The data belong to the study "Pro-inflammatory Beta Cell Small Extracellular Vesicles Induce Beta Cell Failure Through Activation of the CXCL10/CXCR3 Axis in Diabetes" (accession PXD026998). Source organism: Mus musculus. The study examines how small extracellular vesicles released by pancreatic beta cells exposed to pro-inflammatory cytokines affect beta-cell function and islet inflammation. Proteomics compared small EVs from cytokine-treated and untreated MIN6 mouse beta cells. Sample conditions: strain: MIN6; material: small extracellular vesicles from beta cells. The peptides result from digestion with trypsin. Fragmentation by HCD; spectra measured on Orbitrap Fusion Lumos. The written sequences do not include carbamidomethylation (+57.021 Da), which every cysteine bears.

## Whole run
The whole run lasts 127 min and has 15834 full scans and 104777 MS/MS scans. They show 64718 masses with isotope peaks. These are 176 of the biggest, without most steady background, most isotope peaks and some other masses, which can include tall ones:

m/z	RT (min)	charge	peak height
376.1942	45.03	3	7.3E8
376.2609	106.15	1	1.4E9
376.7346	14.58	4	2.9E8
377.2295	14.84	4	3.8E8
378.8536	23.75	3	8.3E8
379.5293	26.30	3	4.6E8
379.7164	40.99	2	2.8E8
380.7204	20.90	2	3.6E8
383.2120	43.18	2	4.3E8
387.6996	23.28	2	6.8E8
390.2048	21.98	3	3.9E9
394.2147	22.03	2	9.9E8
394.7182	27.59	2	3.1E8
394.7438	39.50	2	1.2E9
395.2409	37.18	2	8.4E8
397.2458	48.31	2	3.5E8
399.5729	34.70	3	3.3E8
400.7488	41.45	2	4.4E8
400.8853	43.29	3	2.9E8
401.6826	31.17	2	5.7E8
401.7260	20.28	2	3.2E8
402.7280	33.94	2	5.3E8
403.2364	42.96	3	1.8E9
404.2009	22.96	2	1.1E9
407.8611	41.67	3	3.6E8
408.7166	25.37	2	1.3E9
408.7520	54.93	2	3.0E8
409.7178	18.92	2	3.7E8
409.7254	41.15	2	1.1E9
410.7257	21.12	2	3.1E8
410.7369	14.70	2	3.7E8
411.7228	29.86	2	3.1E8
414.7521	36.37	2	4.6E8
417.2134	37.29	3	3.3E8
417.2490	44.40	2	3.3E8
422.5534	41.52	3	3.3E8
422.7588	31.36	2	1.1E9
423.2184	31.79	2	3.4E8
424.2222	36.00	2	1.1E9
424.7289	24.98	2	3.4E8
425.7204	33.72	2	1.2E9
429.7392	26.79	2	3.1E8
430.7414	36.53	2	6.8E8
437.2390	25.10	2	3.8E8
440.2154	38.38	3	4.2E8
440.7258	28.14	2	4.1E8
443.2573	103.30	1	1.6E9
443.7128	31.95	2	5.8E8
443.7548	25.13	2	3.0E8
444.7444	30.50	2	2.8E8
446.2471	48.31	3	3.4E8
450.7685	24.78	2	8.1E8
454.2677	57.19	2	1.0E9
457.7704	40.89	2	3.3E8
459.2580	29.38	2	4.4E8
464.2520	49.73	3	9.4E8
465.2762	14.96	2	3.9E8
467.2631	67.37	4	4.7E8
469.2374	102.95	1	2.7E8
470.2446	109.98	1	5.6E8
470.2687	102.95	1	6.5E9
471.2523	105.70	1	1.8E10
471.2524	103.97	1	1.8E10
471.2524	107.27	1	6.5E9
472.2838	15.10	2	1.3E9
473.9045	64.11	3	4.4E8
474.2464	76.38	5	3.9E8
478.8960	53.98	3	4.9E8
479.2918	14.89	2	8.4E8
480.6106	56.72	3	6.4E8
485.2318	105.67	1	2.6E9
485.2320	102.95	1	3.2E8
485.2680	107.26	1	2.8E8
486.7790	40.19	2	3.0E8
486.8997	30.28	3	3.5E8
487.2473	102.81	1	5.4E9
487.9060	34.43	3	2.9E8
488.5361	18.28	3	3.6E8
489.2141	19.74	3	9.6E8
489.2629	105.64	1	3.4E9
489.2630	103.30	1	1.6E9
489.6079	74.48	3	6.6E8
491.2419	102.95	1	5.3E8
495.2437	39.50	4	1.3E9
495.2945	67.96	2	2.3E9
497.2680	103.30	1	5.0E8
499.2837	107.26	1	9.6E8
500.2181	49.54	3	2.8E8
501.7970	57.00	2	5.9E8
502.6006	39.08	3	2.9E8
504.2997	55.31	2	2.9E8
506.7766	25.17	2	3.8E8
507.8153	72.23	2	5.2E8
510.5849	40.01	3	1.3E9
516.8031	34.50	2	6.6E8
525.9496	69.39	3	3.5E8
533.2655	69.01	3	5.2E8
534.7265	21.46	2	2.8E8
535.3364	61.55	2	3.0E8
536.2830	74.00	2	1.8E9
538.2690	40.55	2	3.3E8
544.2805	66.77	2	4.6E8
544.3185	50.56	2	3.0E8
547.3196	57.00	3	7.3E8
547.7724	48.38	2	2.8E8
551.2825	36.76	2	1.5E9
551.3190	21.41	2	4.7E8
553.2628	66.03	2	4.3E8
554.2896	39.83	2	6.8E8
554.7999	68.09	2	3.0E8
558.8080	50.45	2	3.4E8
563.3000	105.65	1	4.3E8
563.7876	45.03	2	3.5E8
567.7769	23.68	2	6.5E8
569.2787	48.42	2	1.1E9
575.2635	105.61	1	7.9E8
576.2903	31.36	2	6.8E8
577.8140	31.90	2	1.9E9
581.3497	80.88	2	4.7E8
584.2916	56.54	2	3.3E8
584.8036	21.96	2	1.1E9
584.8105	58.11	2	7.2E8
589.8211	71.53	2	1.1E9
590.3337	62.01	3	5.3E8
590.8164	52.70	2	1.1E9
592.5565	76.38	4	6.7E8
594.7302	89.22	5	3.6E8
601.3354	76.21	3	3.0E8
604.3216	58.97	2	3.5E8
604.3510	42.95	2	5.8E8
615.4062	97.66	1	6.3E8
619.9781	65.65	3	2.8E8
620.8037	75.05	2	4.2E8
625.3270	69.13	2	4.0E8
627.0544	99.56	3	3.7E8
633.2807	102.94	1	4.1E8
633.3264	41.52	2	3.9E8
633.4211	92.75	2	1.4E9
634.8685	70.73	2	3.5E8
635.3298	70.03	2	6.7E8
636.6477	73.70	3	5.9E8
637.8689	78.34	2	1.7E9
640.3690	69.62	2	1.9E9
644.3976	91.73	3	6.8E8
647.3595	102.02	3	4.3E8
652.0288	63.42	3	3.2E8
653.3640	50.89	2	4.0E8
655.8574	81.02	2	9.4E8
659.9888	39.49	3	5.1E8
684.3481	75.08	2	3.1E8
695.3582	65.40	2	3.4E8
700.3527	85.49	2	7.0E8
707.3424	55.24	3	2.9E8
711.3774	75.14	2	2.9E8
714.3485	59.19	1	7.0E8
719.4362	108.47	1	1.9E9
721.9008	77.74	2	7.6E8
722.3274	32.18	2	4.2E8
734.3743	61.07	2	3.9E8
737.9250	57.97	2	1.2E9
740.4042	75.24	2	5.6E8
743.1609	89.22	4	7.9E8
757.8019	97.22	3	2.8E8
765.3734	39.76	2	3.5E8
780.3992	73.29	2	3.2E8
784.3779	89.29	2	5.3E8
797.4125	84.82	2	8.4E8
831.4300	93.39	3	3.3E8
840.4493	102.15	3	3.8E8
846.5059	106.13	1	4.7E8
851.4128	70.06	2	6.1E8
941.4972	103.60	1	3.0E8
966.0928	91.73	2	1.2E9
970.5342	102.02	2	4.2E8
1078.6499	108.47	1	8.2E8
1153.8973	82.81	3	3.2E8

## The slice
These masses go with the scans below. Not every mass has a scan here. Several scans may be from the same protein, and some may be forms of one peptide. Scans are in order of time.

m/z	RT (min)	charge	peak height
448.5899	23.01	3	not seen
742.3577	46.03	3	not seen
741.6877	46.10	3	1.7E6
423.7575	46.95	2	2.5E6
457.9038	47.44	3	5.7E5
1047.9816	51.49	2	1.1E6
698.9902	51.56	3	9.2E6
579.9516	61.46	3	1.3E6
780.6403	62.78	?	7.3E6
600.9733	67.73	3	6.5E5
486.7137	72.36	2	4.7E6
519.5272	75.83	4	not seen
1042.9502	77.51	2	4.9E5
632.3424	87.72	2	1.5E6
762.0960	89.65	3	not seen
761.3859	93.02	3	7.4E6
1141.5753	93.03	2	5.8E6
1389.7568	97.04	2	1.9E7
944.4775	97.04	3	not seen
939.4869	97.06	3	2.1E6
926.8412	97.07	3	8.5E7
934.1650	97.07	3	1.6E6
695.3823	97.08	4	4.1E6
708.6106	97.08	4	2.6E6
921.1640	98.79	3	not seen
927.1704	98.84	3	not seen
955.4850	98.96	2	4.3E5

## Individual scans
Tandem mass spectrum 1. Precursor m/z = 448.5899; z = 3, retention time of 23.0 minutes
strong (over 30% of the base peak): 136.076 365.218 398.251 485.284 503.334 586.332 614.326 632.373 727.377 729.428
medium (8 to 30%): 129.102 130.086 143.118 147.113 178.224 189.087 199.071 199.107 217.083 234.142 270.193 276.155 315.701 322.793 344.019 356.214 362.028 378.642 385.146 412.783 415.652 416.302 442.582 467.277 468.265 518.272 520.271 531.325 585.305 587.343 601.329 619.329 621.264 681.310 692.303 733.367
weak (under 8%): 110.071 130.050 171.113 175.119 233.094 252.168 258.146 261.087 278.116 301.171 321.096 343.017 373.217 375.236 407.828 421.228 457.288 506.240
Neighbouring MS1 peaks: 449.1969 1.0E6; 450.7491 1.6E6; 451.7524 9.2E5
Fragment matches: none
Putative peptide: unidentified

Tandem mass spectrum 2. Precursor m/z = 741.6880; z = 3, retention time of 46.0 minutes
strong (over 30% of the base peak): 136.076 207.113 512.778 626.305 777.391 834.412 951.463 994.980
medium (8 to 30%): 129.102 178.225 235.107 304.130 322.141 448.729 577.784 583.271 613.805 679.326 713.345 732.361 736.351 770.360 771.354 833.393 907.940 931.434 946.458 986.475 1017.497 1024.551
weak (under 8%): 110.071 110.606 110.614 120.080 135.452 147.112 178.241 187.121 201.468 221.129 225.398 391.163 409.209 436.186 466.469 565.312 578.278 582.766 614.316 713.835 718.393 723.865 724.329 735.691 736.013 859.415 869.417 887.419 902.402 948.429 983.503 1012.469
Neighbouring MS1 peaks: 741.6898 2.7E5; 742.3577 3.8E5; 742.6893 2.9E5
Fragment matches: 147.112 y1 +K; 1024.551 y8; 512.778 y8^2; 613.805 y10^2 +SD; 679.326 y11^2 +M; 777.391 y13^2 +PV; 834.412 y14^2 +N; 907.940 y15^2 +F; 951.463 y16^2 +S; 994.980 y17^2 +S; 235.107 b2 +AY; 322.141 b3 +S; 129.102 y1-18; 986.475 y17-17^2; 304.130 b3-18; 391.163 b4-18; 207.113 a2; 735.691 precursor-18^3; 736.013 precursor-17^3; 436.186 int(SSFN); 120.080 imm(F); 136.076 imm(Y); 736.351 precursor-17^3 M+1
Putative peptide: AYSSFNPVMSDPNRPPCRK (very strong)

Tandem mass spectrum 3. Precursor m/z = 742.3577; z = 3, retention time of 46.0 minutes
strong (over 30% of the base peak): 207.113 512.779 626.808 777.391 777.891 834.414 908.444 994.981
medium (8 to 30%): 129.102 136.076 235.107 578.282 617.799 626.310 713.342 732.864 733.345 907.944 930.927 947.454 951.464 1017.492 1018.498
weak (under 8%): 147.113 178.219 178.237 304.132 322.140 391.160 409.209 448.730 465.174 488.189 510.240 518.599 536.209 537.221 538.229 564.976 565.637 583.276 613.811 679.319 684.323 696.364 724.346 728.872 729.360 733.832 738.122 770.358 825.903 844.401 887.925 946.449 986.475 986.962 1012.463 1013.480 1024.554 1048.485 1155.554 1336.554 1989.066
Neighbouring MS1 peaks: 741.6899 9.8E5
Fragment matches: 147.113 y1 +K; 1024.554 y8; 512.779 y8^2; 613.811 y10^2 +SD; 679.319 y11^2 +M; 728.872 y12^2 +V; 777.391 y13^2 +P; 834.414 y14^2 +N; 907.944 y15^2 +F; 951.464 y16^2 +S; 994.981 y17^2 +S; 235.107 b2 +AY; 322.140 b3 +S; 129.102 y1-18; 825.903 y14-17^2; 986.475 y17-17^2; 304.132 b3-18; 391.160 b4-18; 538.229 b5-18; 207.113 a2; 136.076 imm(Y); 777.891 y13^2 M+1; 908.444 y15^2 M+1
Putative peptide: AYSSFNPVMSDPNRPPCRK isolated at M+2 (very strong)

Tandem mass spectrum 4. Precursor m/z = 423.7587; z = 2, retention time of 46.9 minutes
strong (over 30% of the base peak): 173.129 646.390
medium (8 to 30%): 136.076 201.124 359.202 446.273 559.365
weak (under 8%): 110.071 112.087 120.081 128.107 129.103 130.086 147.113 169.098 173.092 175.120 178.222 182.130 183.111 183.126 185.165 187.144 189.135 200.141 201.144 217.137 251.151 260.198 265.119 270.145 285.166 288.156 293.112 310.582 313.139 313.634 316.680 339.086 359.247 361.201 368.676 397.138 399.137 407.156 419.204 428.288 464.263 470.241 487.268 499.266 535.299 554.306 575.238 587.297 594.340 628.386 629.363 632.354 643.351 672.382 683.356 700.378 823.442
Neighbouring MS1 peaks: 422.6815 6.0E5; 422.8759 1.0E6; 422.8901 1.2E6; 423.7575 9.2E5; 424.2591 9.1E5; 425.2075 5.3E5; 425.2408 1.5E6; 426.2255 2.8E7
Fragment matches: 175.120 y1 +R; 446.273 y4 +SLA; 559.365 y5 +L; 646.390 y6 +S; 201.124 b2 +SL; 288.156 b3 +S; 628.386 y6-18; 629.363 y6-17; 183.111 b2-18; 270.145 b3-18; 173.129 a2; 112.087 imm(R-17)
Putative peptide: SLSLSLAR (moderate); SLSLALSR (very weak)
The fragments do not clearly separate these candidates.

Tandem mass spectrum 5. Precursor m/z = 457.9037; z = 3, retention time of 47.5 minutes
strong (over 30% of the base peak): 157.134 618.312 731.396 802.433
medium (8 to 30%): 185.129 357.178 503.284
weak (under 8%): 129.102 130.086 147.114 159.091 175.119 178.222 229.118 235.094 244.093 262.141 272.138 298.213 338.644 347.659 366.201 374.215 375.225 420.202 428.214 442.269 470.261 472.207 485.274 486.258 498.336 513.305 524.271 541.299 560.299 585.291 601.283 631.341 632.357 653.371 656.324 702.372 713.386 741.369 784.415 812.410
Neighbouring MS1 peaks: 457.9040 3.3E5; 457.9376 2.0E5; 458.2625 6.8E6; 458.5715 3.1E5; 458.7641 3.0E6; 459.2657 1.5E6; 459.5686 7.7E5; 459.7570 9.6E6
Fragment matches: 175.119 y1 +R; 374.215 y3 +QA; 560.299 y4 +W; 631.341 y5 +A; 702.372 y6 +A; 741.369 b7; 812.410 b8 +A; 272.138 y4-17^2; 784.415 a8; 159.091 imm(W)
Putative peptide: QFHSVAAAWQAR (strong)
Probably mixed in: LAIDQIDK, 2+, precursor 458.26. Ions: 147.114 y1; 185.129 b2; 262.141 y2; 298.213 b3; 375.225 y3; 503.284 y4; 541.299 b5; 618.312 y5; 731.396 y6; 802.433 y7

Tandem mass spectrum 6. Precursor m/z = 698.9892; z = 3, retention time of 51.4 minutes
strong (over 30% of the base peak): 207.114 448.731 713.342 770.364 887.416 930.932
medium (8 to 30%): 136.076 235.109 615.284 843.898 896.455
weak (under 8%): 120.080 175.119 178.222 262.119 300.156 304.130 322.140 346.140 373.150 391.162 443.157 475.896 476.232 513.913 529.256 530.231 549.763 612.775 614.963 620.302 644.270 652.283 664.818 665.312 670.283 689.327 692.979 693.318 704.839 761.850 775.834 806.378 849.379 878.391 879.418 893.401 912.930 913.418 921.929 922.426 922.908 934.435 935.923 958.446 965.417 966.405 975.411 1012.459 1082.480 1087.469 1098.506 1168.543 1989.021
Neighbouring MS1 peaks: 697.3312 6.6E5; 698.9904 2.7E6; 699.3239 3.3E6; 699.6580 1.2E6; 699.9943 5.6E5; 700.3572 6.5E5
Relative to scan 2, this peptide measures about 128.10 Da lighter. Shared peaks include scan 2's b2 and b3. Moved by the same mass, divided by the ion's charge: that scan's y8 to 896.455 (y7 here), y8^2 to 448.731 (y7^2 here), y10^2 to 549.763 (y9^2 here), y11^2 to 615.284 (y10^2 here), y13^2 to 713.342 (y12^2 here).
Fragment matches: 175.119 y1 +R; 529.256 y4 +PPC; 896.455 y7 +PNR; 448.731 y7^2; 1098.506 y9 +SD; 549.763 y9^2; 615.284 y10^2 +M; 664.818 y11^2 +V; 713.342 y12^2 +P; 770.364 y13^2 +N; 843.898 y14^2 +F; 887.416 y15^2 +S; 930.932 y16^2 +S; 1012.459 y17^2 +Y; 235.109 b2 +AY; 322.140 b3 +S; 670.283 b6 +SFN; 761.850 y13-17^2; 921.929 y16-18^2; 922.426 y16-17^2; 304.130 b3-18; 391.162 b4-18; 849.379 b8-17; 207.114 a2; 693.318 precursor-17^3; 262.119 int(FN); 530.231 int(PVMSD); 120.080 imm(F); 136.076 imm(Y)
Putative peptide: AYSSFNPVMSDPNRPPCR (very strong)

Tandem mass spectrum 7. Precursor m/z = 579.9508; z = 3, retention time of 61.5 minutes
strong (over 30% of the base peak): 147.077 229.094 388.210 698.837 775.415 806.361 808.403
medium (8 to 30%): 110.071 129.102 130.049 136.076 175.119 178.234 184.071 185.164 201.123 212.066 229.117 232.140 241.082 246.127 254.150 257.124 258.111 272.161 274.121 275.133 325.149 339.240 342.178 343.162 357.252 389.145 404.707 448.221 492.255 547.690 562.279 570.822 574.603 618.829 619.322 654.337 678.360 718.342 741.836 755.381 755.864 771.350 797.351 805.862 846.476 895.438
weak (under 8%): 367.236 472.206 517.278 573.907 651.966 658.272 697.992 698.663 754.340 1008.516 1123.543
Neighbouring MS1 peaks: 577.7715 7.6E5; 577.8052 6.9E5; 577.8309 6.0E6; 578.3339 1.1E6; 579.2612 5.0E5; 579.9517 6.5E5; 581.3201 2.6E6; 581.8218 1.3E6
Fragment matches: 175.119 y1 +R; 232.140 y2 +G; 517.278 y5 +GLD; 654.337 y6 +H; 808.403 y8 +PG; 404.707 y8^2; 895.438 y9 +S; 448.221 y9^2; 1008.516 y10 +L; 1123.543 y11 +D; 562.279 y11^2; 618.829 y12^2 +L; 698.837 y13^2 +C; 755.381 y14^2 +I; 229.094 b2 +NN; 342.178 b3 +I; 212.066 b2-17; 325.149 b3-17; 343.162 int(GLDG); 110.071 imm(H)
Putative peptide: NNICLDLSPGHGLDGR (very strong)

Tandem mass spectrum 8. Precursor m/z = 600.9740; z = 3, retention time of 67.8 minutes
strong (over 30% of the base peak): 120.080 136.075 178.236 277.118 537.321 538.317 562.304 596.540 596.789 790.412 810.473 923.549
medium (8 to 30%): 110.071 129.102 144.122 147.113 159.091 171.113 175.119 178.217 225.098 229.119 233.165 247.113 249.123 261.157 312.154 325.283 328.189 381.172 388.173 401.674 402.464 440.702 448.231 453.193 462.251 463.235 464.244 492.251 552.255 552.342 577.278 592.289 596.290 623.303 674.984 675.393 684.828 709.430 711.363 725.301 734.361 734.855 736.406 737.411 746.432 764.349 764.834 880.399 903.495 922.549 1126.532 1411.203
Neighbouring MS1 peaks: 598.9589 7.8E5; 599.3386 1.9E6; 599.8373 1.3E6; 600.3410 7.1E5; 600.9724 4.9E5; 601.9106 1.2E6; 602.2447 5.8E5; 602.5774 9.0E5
Fragment matches: 147.113 y1 +K; 261.157 y2 +N; 463.235 y4 +MA; 562.304 y5 +V; 675.393 y6 +I; 790.412 y7 +D; 903.495 y8 +L; 225.098 b2 +HS; 453.193 b4 +PM; 552.255 b5 +V; 623.303 b6 +A; 312.154 b6^2; 1126.532 b11; 129.102 y1-18; 880.399 b9-18; 440.702 b9-18^2; 328.189 int(DIV); 110.071 imm(H)
Putative peptide: HSPMVASSTLDIVMANK (very strong)

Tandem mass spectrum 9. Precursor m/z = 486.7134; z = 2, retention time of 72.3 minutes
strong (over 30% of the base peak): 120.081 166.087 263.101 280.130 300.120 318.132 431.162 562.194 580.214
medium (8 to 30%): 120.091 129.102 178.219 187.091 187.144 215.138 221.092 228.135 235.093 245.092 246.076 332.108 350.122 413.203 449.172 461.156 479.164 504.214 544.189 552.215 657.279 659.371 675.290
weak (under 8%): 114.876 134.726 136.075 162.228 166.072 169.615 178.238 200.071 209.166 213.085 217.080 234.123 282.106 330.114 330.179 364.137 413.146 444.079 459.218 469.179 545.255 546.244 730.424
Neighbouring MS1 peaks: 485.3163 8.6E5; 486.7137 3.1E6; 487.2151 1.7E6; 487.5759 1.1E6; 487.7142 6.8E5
Fragment matches: 166.087 y1 +F; 280.130 y2 +N; 350.122 b3 +MMS; 479.164 b4 +E; 580.214 b5 +T; 263.101 y2-17; 332.108 b3-18; 461.156 b4-18; 675.290 b6-18; 235.093 a2; 552.215 a5; 187.144 int(TL-28); 215.138 int(TL); 228.135 int(LN); 300.120 int(SET-18); 318.132 int(SET); 449.172 int(MSET); 120.081 imm(F)
Putative peptide: MMSETLNF (very strong)

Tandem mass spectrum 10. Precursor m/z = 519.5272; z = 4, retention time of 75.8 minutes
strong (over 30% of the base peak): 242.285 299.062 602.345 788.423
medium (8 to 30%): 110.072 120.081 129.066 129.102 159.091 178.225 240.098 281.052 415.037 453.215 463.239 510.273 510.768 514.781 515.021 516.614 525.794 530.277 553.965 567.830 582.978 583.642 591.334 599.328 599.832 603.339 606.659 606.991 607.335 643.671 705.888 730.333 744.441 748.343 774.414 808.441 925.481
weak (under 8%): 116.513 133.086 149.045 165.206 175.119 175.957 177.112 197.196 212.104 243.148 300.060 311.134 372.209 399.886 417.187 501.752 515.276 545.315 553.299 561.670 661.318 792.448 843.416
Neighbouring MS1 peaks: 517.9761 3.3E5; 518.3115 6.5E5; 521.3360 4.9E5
Fragment matches: 175.119 y1 +R; 545.315 y4 +ALW; 602.345 y5 +G; 788.423 y6 +W; 925.481 y7 +H; 463.239 y7^2; 705.888 y12^2; 774.414 y13^2 +H; 516.614 y13^3; 582.978 y15^3 +AQ; 606.659 y16^3 +A; 603.339 y10-17^2; 240.098 b2-17; 311.134 b3-17; 453.215 b9-18^2; 515.021 precursor-17^4; 110.072 imm(H); 159.091 imm(W); 515.276 precursor-17^4 M+1; 606.991 y16^3 M+1
Putative peptide: QQAAQHSTALLHWGALWR isolated at M+1 (very strong)

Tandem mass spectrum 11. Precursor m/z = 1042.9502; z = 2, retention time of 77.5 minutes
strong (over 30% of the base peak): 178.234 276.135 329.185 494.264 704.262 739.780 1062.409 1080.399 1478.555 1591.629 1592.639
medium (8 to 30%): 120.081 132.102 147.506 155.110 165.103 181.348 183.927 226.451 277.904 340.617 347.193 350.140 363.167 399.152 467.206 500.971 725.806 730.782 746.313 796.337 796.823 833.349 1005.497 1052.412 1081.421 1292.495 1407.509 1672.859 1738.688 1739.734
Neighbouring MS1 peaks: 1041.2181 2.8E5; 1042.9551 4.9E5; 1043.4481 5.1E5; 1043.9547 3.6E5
Fragment matches: 132.102 y1 +L; 347.193 y3 +QS; 494.264 y4 +F; 1005.497 y9; 746.313 b7; 833.349 b8 +S; 1080.399 b10 +SC; 1292.495 b12 +PD; 1407.509 b13 +D; 704.262 b13^2; 1478.555 b14 +A; 739.780 b14^2; 1591.629 b15 +I; 1738.688 b16 +F; 329.185 y3-18; 1062.409 b10-18; 730.782 b14-18^2; 1052.412 a10; 276.135 int(FQ); 363.167 int(FQS); 399.152 int(PDDA); 120.081 imm(F); 1592.639 b15 M+1
Putative peptide: SGTAHEYSSCPDDAIFQSL (very strong)

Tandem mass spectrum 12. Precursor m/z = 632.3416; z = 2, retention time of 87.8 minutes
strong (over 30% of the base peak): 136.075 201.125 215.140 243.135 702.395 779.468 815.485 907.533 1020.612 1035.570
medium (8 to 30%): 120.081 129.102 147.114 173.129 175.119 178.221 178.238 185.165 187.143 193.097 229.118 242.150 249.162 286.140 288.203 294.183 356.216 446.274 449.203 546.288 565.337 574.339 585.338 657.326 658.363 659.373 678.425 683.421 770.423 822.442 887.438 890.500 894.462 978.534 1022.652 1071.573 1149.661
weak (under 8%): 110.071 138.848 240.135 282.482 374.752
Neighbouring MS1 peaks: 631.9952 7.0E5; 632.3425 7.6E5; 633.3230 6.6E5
Fragment matches: 147.114 y1 +K; 446.274 y3 +WL; 574.339 y4 +Q; 702.395 y5 +Q; 815.485 y6 +L; 978.534 y7 +Y; 1035.570 y8 +G; 229.118 b2 +DL; 286.140 b3 +G; 449.203 b4 +Y; 129.102 y1-18; 201.125 a2; 136.075 imm(Y)
Putative peptide: DLGYLQQWLK (very strong)

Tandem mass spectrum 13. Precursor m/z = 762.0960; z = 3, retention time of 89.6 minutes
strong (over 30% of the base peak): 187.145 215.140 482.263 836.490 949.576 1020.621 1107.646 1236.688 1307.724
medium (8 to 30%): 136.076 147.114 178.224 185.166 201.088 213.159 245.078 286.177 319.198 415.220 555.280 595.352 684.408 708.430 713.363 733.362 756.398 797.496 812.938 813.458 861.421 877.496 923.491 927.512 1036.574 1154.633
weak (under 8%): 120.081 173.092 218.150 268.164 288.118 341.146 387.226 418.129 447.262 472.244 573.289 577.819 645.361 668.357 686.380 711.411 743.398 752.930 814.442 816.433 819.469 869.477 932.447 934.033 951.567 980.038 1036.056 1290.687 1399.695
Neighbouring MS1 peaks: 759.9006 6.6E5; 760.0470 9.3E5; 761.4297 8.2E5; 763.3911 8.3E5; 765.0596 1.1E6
Fragment matches: 147.114 y1 +K; 816.433 y7; 1154.633 y10 +PQL; 577.819 y10^2; 756.398 y13^2 +LED; 812.938 y14^2 +L; 869.477 y15^2 +I; 1036.056 y18^2 +LGY; 213.159 b2 +LV; 185.166 a2; 136.076 imm(Y)
Putative peptide: LVLGYILLEDPQLHAQAYVK isolated at M+1 (weak)

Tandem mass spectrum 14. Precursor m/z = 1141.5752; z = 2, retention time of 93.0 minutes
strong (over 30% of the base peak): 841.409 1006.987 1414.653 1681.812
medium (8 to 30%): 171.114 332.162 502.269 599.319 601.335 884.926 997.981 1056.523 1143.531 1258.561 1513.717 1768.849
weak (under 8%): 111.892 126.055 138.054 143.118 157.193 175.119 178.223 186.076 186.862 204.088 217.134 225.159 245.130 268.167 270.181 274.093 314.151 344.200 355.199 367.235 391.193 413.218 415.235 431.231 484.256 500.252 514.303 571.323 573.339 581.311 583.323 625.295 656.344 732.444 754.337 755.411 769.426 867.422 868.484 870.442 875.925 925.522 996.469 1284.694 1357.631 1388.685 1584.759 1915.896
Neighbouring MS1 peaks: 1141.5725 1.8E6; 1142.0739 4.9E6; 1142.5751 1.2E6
Fragment matches: 175.119 y1 +R; 391.193 y3 +SE; 625.295 y5 +SF; 754.337 y6 +E; 867.422 y7 +L; 996.469 y8 +E; 1143.531 y9 +F; 1258.561 y10 +D; 1357.631 y11 +V; 1414.653 y12 +G; 1513.717 y13 +V; 1584.759 y14 +A; 1681.812 y15 +P; 841.409 y15^2; 1768.849 y16 +S; 884.926 y16^2; 1915.896 y17 +F; 1006.987 y18^2 +P; 1056.523 y19^2 +V; 171.114 b2 +VA; 270.181 b3 +V; 367.235 b4 +P; 514.303 b5 +F; 601.335 b6 +S; 769.426 b8 +PA; 925.522 b10 +VG; 875.925 y16-18^2; 997.981 y18-18^2; 583.323 b6-18; 143.118 a2; 573.339 a6; 217.134 int(PF-28); 245.130 int(PF); 268.167 int(AVP); 314.151 int(PFS-18); 332.162 int(PFS); 344.200 int(VPF); 355.199 int(SPAV); 415.235 int(AVPF); 431.231 int(VPFS); 500.252 int(PFSPA); 599.319 int(PFSPAV)
Putative peptide: VAVPFSPAVGVDFELESFSER (very strong)

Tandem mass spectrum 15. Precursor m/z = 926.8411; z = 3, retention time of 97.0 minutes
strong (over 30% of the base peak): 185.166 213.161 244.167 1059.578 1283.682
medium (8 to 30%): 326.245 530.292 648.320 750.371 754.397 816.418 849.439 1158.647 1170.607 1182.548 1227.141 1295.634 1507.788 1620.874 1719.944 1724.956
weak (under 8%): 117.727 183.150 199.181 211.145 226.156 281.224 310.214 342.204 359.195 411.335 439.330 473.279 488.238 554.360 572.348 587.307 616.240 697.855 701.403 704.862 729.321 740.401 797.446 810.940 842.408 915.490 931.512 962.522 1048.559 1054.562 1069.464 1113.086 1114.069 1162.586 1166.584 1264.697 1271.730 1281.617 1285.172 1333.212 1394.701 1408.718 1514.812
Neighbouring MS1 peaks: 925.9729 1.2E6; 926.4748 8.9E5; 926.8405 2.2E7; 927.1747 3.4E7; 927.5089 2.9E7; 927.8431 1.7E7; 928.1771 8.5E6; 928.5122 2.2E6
Fragment matches: 244.167 y2 +PK; 359.195 y3 +D; 488.238 y4 +E; 587.307 y5 +V; 750.371 y6 +Y; 849.439 y7 +V; 962.522 y8 +L; 1059.578 y9 +P; 530.292 y9^2; 1158.647 y10 +V; 1271.730 y11 +L; 1514.812 y13 +NE; 1724.956 y15 +PL; 931.512 y16^2 +H; 1048.559 y18^2 +SF; 1113.086 y19^2 +E; 1170.607 y20^2 +D; 1227.141 y21^2 +L; 1283.682 y22^2 +L; 1333.212 y23^2 +V; 213.161 b2 +IV; 326.245 b3 +L; 439.330 b4 +L; 554.360 b5 +D; 1054.562 b9; 1264.697 b11 +PL; 1507.788 b13 +NE; 754.397 b13^2; 1620.874 b14 +L; 810.940 b14^2; 1719.944 b15 +V; 226.156 y2-18; 185.166 a2; 411.335 a4; 183.150 int(PL-28); 211.145 int(PL); 310.214 int(LVP); 342.204 int(LLD); 473.279 int(PLVY); 572.348 int(PLVYV)
Putative peptide: IVLLDESFHPLNELVPLVYVEDPK (very strong)

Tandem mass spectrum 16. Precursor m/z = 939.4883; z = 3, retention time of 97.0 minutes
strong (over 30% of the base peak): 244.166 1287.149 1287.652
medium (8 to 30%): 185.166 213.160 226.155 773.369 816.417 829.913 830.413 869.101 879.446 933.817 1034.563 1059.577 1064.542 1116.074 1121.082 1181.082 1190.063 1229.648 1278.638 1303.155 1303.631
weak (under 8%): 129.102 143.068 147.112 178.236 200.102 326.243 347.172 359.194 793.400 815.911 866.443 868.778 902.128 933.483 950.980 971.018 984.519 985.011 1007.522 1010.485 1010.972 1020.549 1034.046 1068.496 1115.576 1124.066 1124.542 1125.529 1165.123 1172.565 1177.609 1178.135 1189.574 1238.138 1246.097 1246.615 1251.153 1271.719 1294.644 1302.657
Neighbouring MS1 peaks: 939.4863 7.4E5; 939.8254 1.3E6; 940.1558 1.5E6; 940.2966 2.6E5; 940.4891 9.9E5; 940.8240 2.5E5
Against scan 15, this peptide measures about 37.94 Da heavier. Recurring here: scan 15's b2, b3, y2, y3, y9 and y11. Moved by the same mass, divided by the ion's charge: that scan's b11 to 1302.657, b13^2 to 773.369, b14^2 to 829.913, y21^2 to 1246.097.
Fragment matches: 147.112 y1 +K; 244.166 y2 +P; 359.194 y3 +D; 1059.577 y9; 1271.719 y11 +LV; 1246.097 y21^2; 213.160 b2 +IV; 326.243 b3 +L; 1189.574 b10; 1302.657 b11 +L; 773.369 b13^2 +NE; 829.913 b14^2 +L; 879.446 b15^2 +V; 984.519 b17^2 +PL; 1034.046 b18^2 +V; 1115.576 b19^2 +Y; 1165.123 b20^2 +V; 1229.648 b21^2 +E; 1287.149 b22^2 +D; 129.102 y1-18; 226.155 y2-18; 1278.638 b22-17^2; 185.166 a2; 933.483 precursor-18^3; 933.817 precursor-17^3; 830.413 b14^2 M+1; 1116.074 b19^2 M+1; 1287.652 b22^2 M+1
Putative peptide: IVLLDESFHPLNELVPLVYVEDPK plus a calcium ion in place of two protons (+37.947 Da), site not determined (strong)

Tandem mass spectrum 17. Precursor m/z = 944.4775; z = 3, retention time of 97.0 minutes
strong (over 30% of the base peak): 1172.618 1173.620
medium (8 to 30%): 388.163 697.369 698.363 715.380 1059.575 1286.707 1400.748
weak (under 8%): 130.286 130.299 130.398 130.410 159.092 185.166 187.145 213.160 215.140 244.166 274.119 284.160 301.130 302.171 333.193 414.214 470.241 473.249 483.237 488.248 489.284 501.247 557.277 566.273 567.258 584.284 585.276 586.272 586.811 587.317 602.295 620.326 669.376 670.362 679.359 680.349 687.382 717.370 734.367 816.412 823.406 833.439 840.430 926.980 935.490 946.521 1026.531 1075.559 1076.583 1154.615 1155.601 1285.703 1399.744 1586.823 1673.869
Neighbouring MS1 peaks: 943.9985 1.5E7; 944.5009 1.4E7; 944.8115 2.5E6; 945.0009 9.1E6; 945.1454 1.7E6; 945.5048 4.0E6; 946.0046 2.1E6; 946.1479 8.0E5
Fragment matches: none
Putative peptide: none found

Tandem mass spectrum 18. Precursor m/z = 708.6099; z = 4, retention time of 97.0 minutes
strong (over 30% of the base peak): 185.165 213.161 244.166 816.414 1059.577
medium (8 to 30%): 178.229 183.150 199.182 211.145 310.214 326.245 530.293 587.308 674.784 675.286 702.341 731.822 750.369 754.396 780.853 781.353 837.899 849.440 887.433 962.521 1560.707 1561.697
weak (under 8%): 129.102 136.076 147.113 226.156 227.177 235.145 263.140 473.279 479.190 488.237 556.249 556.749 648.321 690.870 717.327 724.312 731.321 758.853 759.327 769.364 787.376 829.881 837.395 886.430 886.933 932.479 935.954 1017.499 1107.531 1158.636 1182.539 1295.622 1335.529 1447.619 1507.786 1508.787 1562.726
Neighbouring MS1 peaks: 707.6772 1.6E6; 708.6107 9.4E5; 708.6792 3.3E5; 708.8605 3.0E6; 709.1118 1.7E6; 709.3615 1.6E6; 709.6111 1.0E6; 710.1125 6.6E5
Against scan 15, the neutral mass is about 52.91 Da heavier. Shared peaks include scan 15's y4, y5, y6, y7, y8, y9, y9^2 and y10. Shifted by that mass, divided by the ion's charge: that scan's b13 to 1560.707, b13^2 to 780.853, b14^2 to 837.395.
Fragment matches: 147.113 y1 +K; 244.166 y2 +P; 488.237 y4 +ED; 587.308 y5 +V; 750.369 y6 +Y; 849.440 y7 +V; 962.521 y8 +L; 1059.577 y9 +P; 530.293 y9^2; 1158.636 y10 +V; 213.161 b2 +IV; 326.245 b3 +L; 1560.707 b13; 780.853 b13^2; 837.395 b14^2 +L; 886.933 b15^2 +V; 129.102 y1-18; 226.156 y2-18; 185.165 a2; 183.150 int(PL-28); 199.182 int(LL-28); 211.145 int(PL); 227.177 int(LL); 235.145 int(VY-28); 263.140 int(VY); 310.214 int(LVP); 473.279 int(PLVY); 136.076 imm(Y); 781.353 b13^2 M+1; 837.899 b14^2 M+1; 887.433 b15^2 M+1; 1561.697 b13 M+1
Putative peptide: IVLLDESFHPLNELVPLVYVEDPK, carrying an iron(III) ion in place of three protons (+52.911 Da) at an undetermined site (strong)

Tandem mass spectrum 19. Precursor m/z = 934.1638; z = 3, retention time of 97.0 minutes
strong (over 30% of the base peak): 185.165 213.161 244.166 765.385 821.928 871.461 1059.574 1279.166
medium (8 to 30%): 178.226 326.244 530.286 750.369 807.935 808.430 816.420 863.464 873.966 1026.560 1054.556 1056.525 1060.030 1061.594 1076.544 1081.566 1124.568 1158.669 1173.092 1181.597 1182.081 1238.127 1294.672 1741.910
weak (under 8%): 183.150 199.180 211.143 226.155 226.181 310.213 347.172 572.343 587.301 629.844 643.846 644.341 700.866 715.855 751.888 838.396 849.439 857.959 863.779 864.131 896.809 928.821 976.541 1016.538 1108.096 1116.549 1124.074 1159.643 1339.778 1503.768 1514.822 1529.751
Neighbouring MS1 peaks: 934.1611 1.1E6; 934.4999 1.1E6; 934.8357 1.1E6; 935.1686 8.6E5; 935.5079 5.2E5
Against scan 15, the neutral mass is about 21.97 Da heavier. Shared peaks include scan 15's b3, y2, y5, y6, y7, y9, y9^2 and y13. Shifted by that mass, divided by the ion's charge: that scan's b9 to 1076.544, b13 to 1529.751, b13^2 to 765.385, b14^2 to 821.928, b15 to 1741.910.
Fragment matches: 244.166 y2 +PK; 587.301 y5 +VED; 750.369 y6 +Y; 849.439 y7 +V; 1059.574 y9 +PL; 530.286 y9^2; 1514.822 y13; 1124.074 y19^2; 1181.597 y20^2 +D; 1238.127 y21^2 +L; 1294.672 y22^2 +L; 213.161 b2 +IV; 326.244 b3 +L; 1076.544 b9; 643.846 b11^2 +PL; 700.866 b12^2 +N; 1529.751 b13 +E; 765.385 b13^2; 821.928 b14^2 +L; 1741.910 b15 +V; 871.461 b15^2; 976.541 b17^2 +PL; 1279.166 b22^2; 226.155 y2-18; 185.165 a2; 183.150 int(PL-28); 211.143 int(PL); 310.213 int(LVP); 572.343 int(PLVYV); 1124.568 y19^2 M+1
Putative peptide: IVLLDESFHPLNELVPLVYVEDPK with a sodium ion in place of a proton (+21.982 Da); the site is not settled (strong)

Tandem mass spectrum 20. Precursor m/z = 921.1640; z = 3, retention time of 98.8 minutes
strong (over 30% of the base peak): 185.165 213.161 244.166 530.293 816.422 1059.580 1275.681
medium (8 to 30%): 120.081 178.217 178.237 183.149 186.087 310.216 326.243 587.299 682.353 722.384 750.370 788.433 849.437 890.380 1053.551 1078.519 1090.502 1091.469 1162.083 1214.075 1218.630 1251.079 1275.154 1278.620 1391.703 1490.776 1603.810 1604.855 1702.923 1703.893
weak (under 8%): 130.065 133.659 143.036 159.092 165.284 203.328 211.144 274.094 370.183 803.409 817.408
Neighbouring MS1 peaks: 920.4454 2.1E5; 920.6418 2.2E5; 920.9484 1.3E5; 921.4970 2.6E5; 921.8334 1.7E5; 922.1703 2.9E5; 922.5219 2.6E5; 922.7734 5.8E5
Fragment matches: 244.166 y2 +PK; 587.299 y5 +VED; 750.370 y6 +Y; 849.437 y7 +V; 1059.580 y9 +PL; 530.293 y9^2; 1162.083 y20^2; 1218.630 y21^2 +L; 1275.154 y22^2 +L; 213.161 b2 +IV; 326.243 b3 +L; 1490.776 b13; 1603.810 b14 +L; 1702.923 b15 +V; 185.165 a2; 183.149 int(PL-28); 211.144 int(PL); 310.216 int(LVP); 120.081 imm(F)
Putative peptide: IVLLDESFHPLN(-nh3)ELVPLVYVEDPK (very weak)

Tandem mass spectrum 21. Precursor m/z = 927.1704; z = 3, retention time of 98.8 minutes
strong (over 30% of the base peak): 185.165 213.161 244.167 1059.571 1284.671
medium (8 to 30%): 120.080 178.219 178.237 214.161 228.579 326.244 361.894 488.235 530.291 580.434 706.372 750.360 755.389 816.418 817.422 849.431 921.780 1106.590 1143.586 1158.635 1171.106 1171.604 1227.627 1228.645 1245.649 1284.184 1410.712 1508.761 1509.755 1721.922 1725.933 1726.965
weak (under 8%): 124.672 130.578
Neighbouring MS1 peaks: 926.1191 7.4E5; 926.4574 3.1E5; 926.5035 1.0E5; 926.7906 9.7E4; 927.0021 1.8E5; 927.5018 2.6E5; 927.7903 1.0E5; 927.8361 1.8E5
Against scan 15, this peptide measures about 0.99 Da heavier. Shared peaks include that scan's b3, y2, y4, y6, y7, y9, y9^2 and y10. Shifted by that mass, divided by the ion's charge: scan 15's b13 to 1508.761, y15 to 1725.933, y21^2 to 1227.627, y22^2 to 1284.184.
Fragment matches: 244.167 y2 +PK; 488.235 y4 +ED; 750.360 y6 +YV; 849.431 y7 +V; 1059.571 y9 +PL; 530.291 y9^2; 1158.635 y10 +V; 1725.933 y15; 1227.627 y21^2; 1284.184 y22^2 +L; 213.161 b2 +IV; 326.244 b3 +L; 1508.761 b13; 185.165 a2; 120.080 imm(F); 1509.755 b13 M+1
Putative peptide: IVLLDESFHPLN(deam)ELVPLVYVEDPK (strong)

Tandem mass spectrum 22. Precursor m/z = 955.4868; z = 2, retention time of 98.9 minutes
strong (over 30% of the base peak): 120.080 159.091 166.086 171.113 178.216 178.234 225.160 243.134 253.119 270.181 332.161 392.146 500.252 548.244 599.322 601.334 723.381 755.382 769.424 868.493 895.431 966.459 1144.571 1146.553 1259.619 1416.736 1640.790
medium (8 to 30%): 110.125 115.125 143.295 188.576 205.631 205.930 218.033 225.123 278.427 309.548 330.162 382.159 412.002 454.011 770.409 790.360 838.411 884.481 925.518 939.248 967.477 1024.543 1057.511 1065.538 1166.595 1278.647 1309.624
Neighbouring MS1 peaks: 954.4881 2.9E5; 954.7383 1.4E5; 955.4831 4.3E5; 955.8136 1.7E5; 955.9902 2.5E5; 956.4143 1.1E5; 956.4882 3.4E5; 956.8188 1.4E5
Relative to scan 14, this peptide measures about 372.18 Da lighter. Recurring here: scan 14's b2, b3, b6, b8 and b10. Moved by the same mass: that scan's y5 to 253.119 (y2 here), y6 to 382.159 (y3 here), y15 to 1309.624 (y12 here).
Fragment matches: 166.086 y1 +F; 253.119 y2 +S; 382.159 y3 +E; 1309.624 y12; 1640.790 y15 +PFS; 171.113 b2 +VA; 270.181 b3 +V; 601.334 b6 +PFS; 769.424 b8 +PA; 868.493 b9 +V; 925.518 b10 +G; 332.161 int(PFS); 392.146 int(DFE); 500.252 int(PFSPA); 599.322 int(PFSPAV); 120.080 imm(F)
Putative peptide: VAVPFSPAVGVDFELESF (very strong)

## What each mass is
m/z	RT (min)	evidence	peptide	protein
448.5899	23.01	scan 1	unknown	-
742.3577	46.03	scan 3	AYSSFNPVMSDPNRPPCRK isolated at M+2	Cpe
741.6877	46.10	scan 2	AYSSFNPVMSDPNRPPCRK	Cpe
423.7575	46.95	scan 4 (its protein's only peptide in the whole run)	SLSLSLAR (uncertain)	Adgrv1, if the peptide is right (rests on one peptide)
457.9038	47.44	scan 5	QFHSVAAAWQAR	Nbeal2
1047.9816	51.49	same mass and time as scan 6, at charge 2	AYSSFNPVMSDPNRPPCR	Cpe
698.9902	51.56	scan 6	AYSSFNPVMSDPNRPPCR	Cpe
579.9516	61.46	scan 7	NNICLDLSPGHGLDGR	Nbeal2
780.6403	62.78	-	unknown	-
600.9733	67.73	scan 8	HSPMVASSTLDIVMANK	Rrm1
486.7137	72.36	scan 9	MMSETLNF	Cpe
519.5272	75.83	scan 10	QQAAQHSTALLHWGALWR isolated at M+1	Nbeal2
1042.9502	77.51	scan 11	SGTAHEYSSCPDDAIFQSL	Cpe
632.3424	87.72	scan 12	DLGYLQQWLK	Nbeal2
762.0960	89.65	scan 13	LVLGYILLEDPQLHAQAYVK isolated at M+1 (uncertain)	Nbeal2, if the peptide is right
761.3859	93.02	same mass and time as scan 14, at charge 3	VAVPFSPAVGVDFELESFSER	Cpe
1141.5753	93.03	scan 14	VAVPFSPAVGVDFELESFSER	Cpe
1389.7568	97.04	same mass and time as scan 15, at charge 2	IVLLDESFHPLNELVPLVYVEDPK	-
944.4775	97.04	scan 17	unknown	-
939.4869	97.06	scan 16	IVLLDESFHPLNELVPLVYVEDPK, carrying a calcium ion in place of two protons (+37.947 Da) at an undetermined site	-
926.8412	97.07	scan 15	IVLLDESFHPLNELVPLVYVEDPK	-
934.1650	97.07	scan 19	IVLLDESFHPLNELVPLVYVEDPK with a sodium ion in place of a proton (+21.982 Da) (unlocalised)	-
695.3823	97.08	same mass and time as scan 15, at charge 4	IVLLDESFHPLNELVPLVYVEDPK	-
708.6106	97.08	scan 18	IVLLDESFHPLNELVPLVYVEDPK and an iron(III) ion in place of three protons (+52.911 Da), position not fixed by the fragments	-
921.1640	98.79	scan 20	IVLLDESFHPLN(-nh3)ELVPLVYVEDPK (only a guess)	-
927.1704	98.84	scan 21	IVLLDESFHPLN(deam)ELVPLVYVEDPK	-
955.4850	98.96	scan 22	VAVPFSPAVGVDFELESF	Cpe

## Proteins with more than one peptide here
- Scans 2, 3, 6, 9, 11, 14 and 22: 6 peptides of Carboxypeptidase E (Cpe, Q00493). These scans cover residues 263-281, 284-302, 435-455 and 469-476 of its 476 residues.
- Scans 5, 7, 10 and 12: 4 peptides of Neurobeachin-like protein 2 (Nbeal2, Q6ZQA0). These scans cover residues 19-28, 855-870, 1779-1796 and 2182-2193 of its 2742 residues. Scan 13 may belong here too.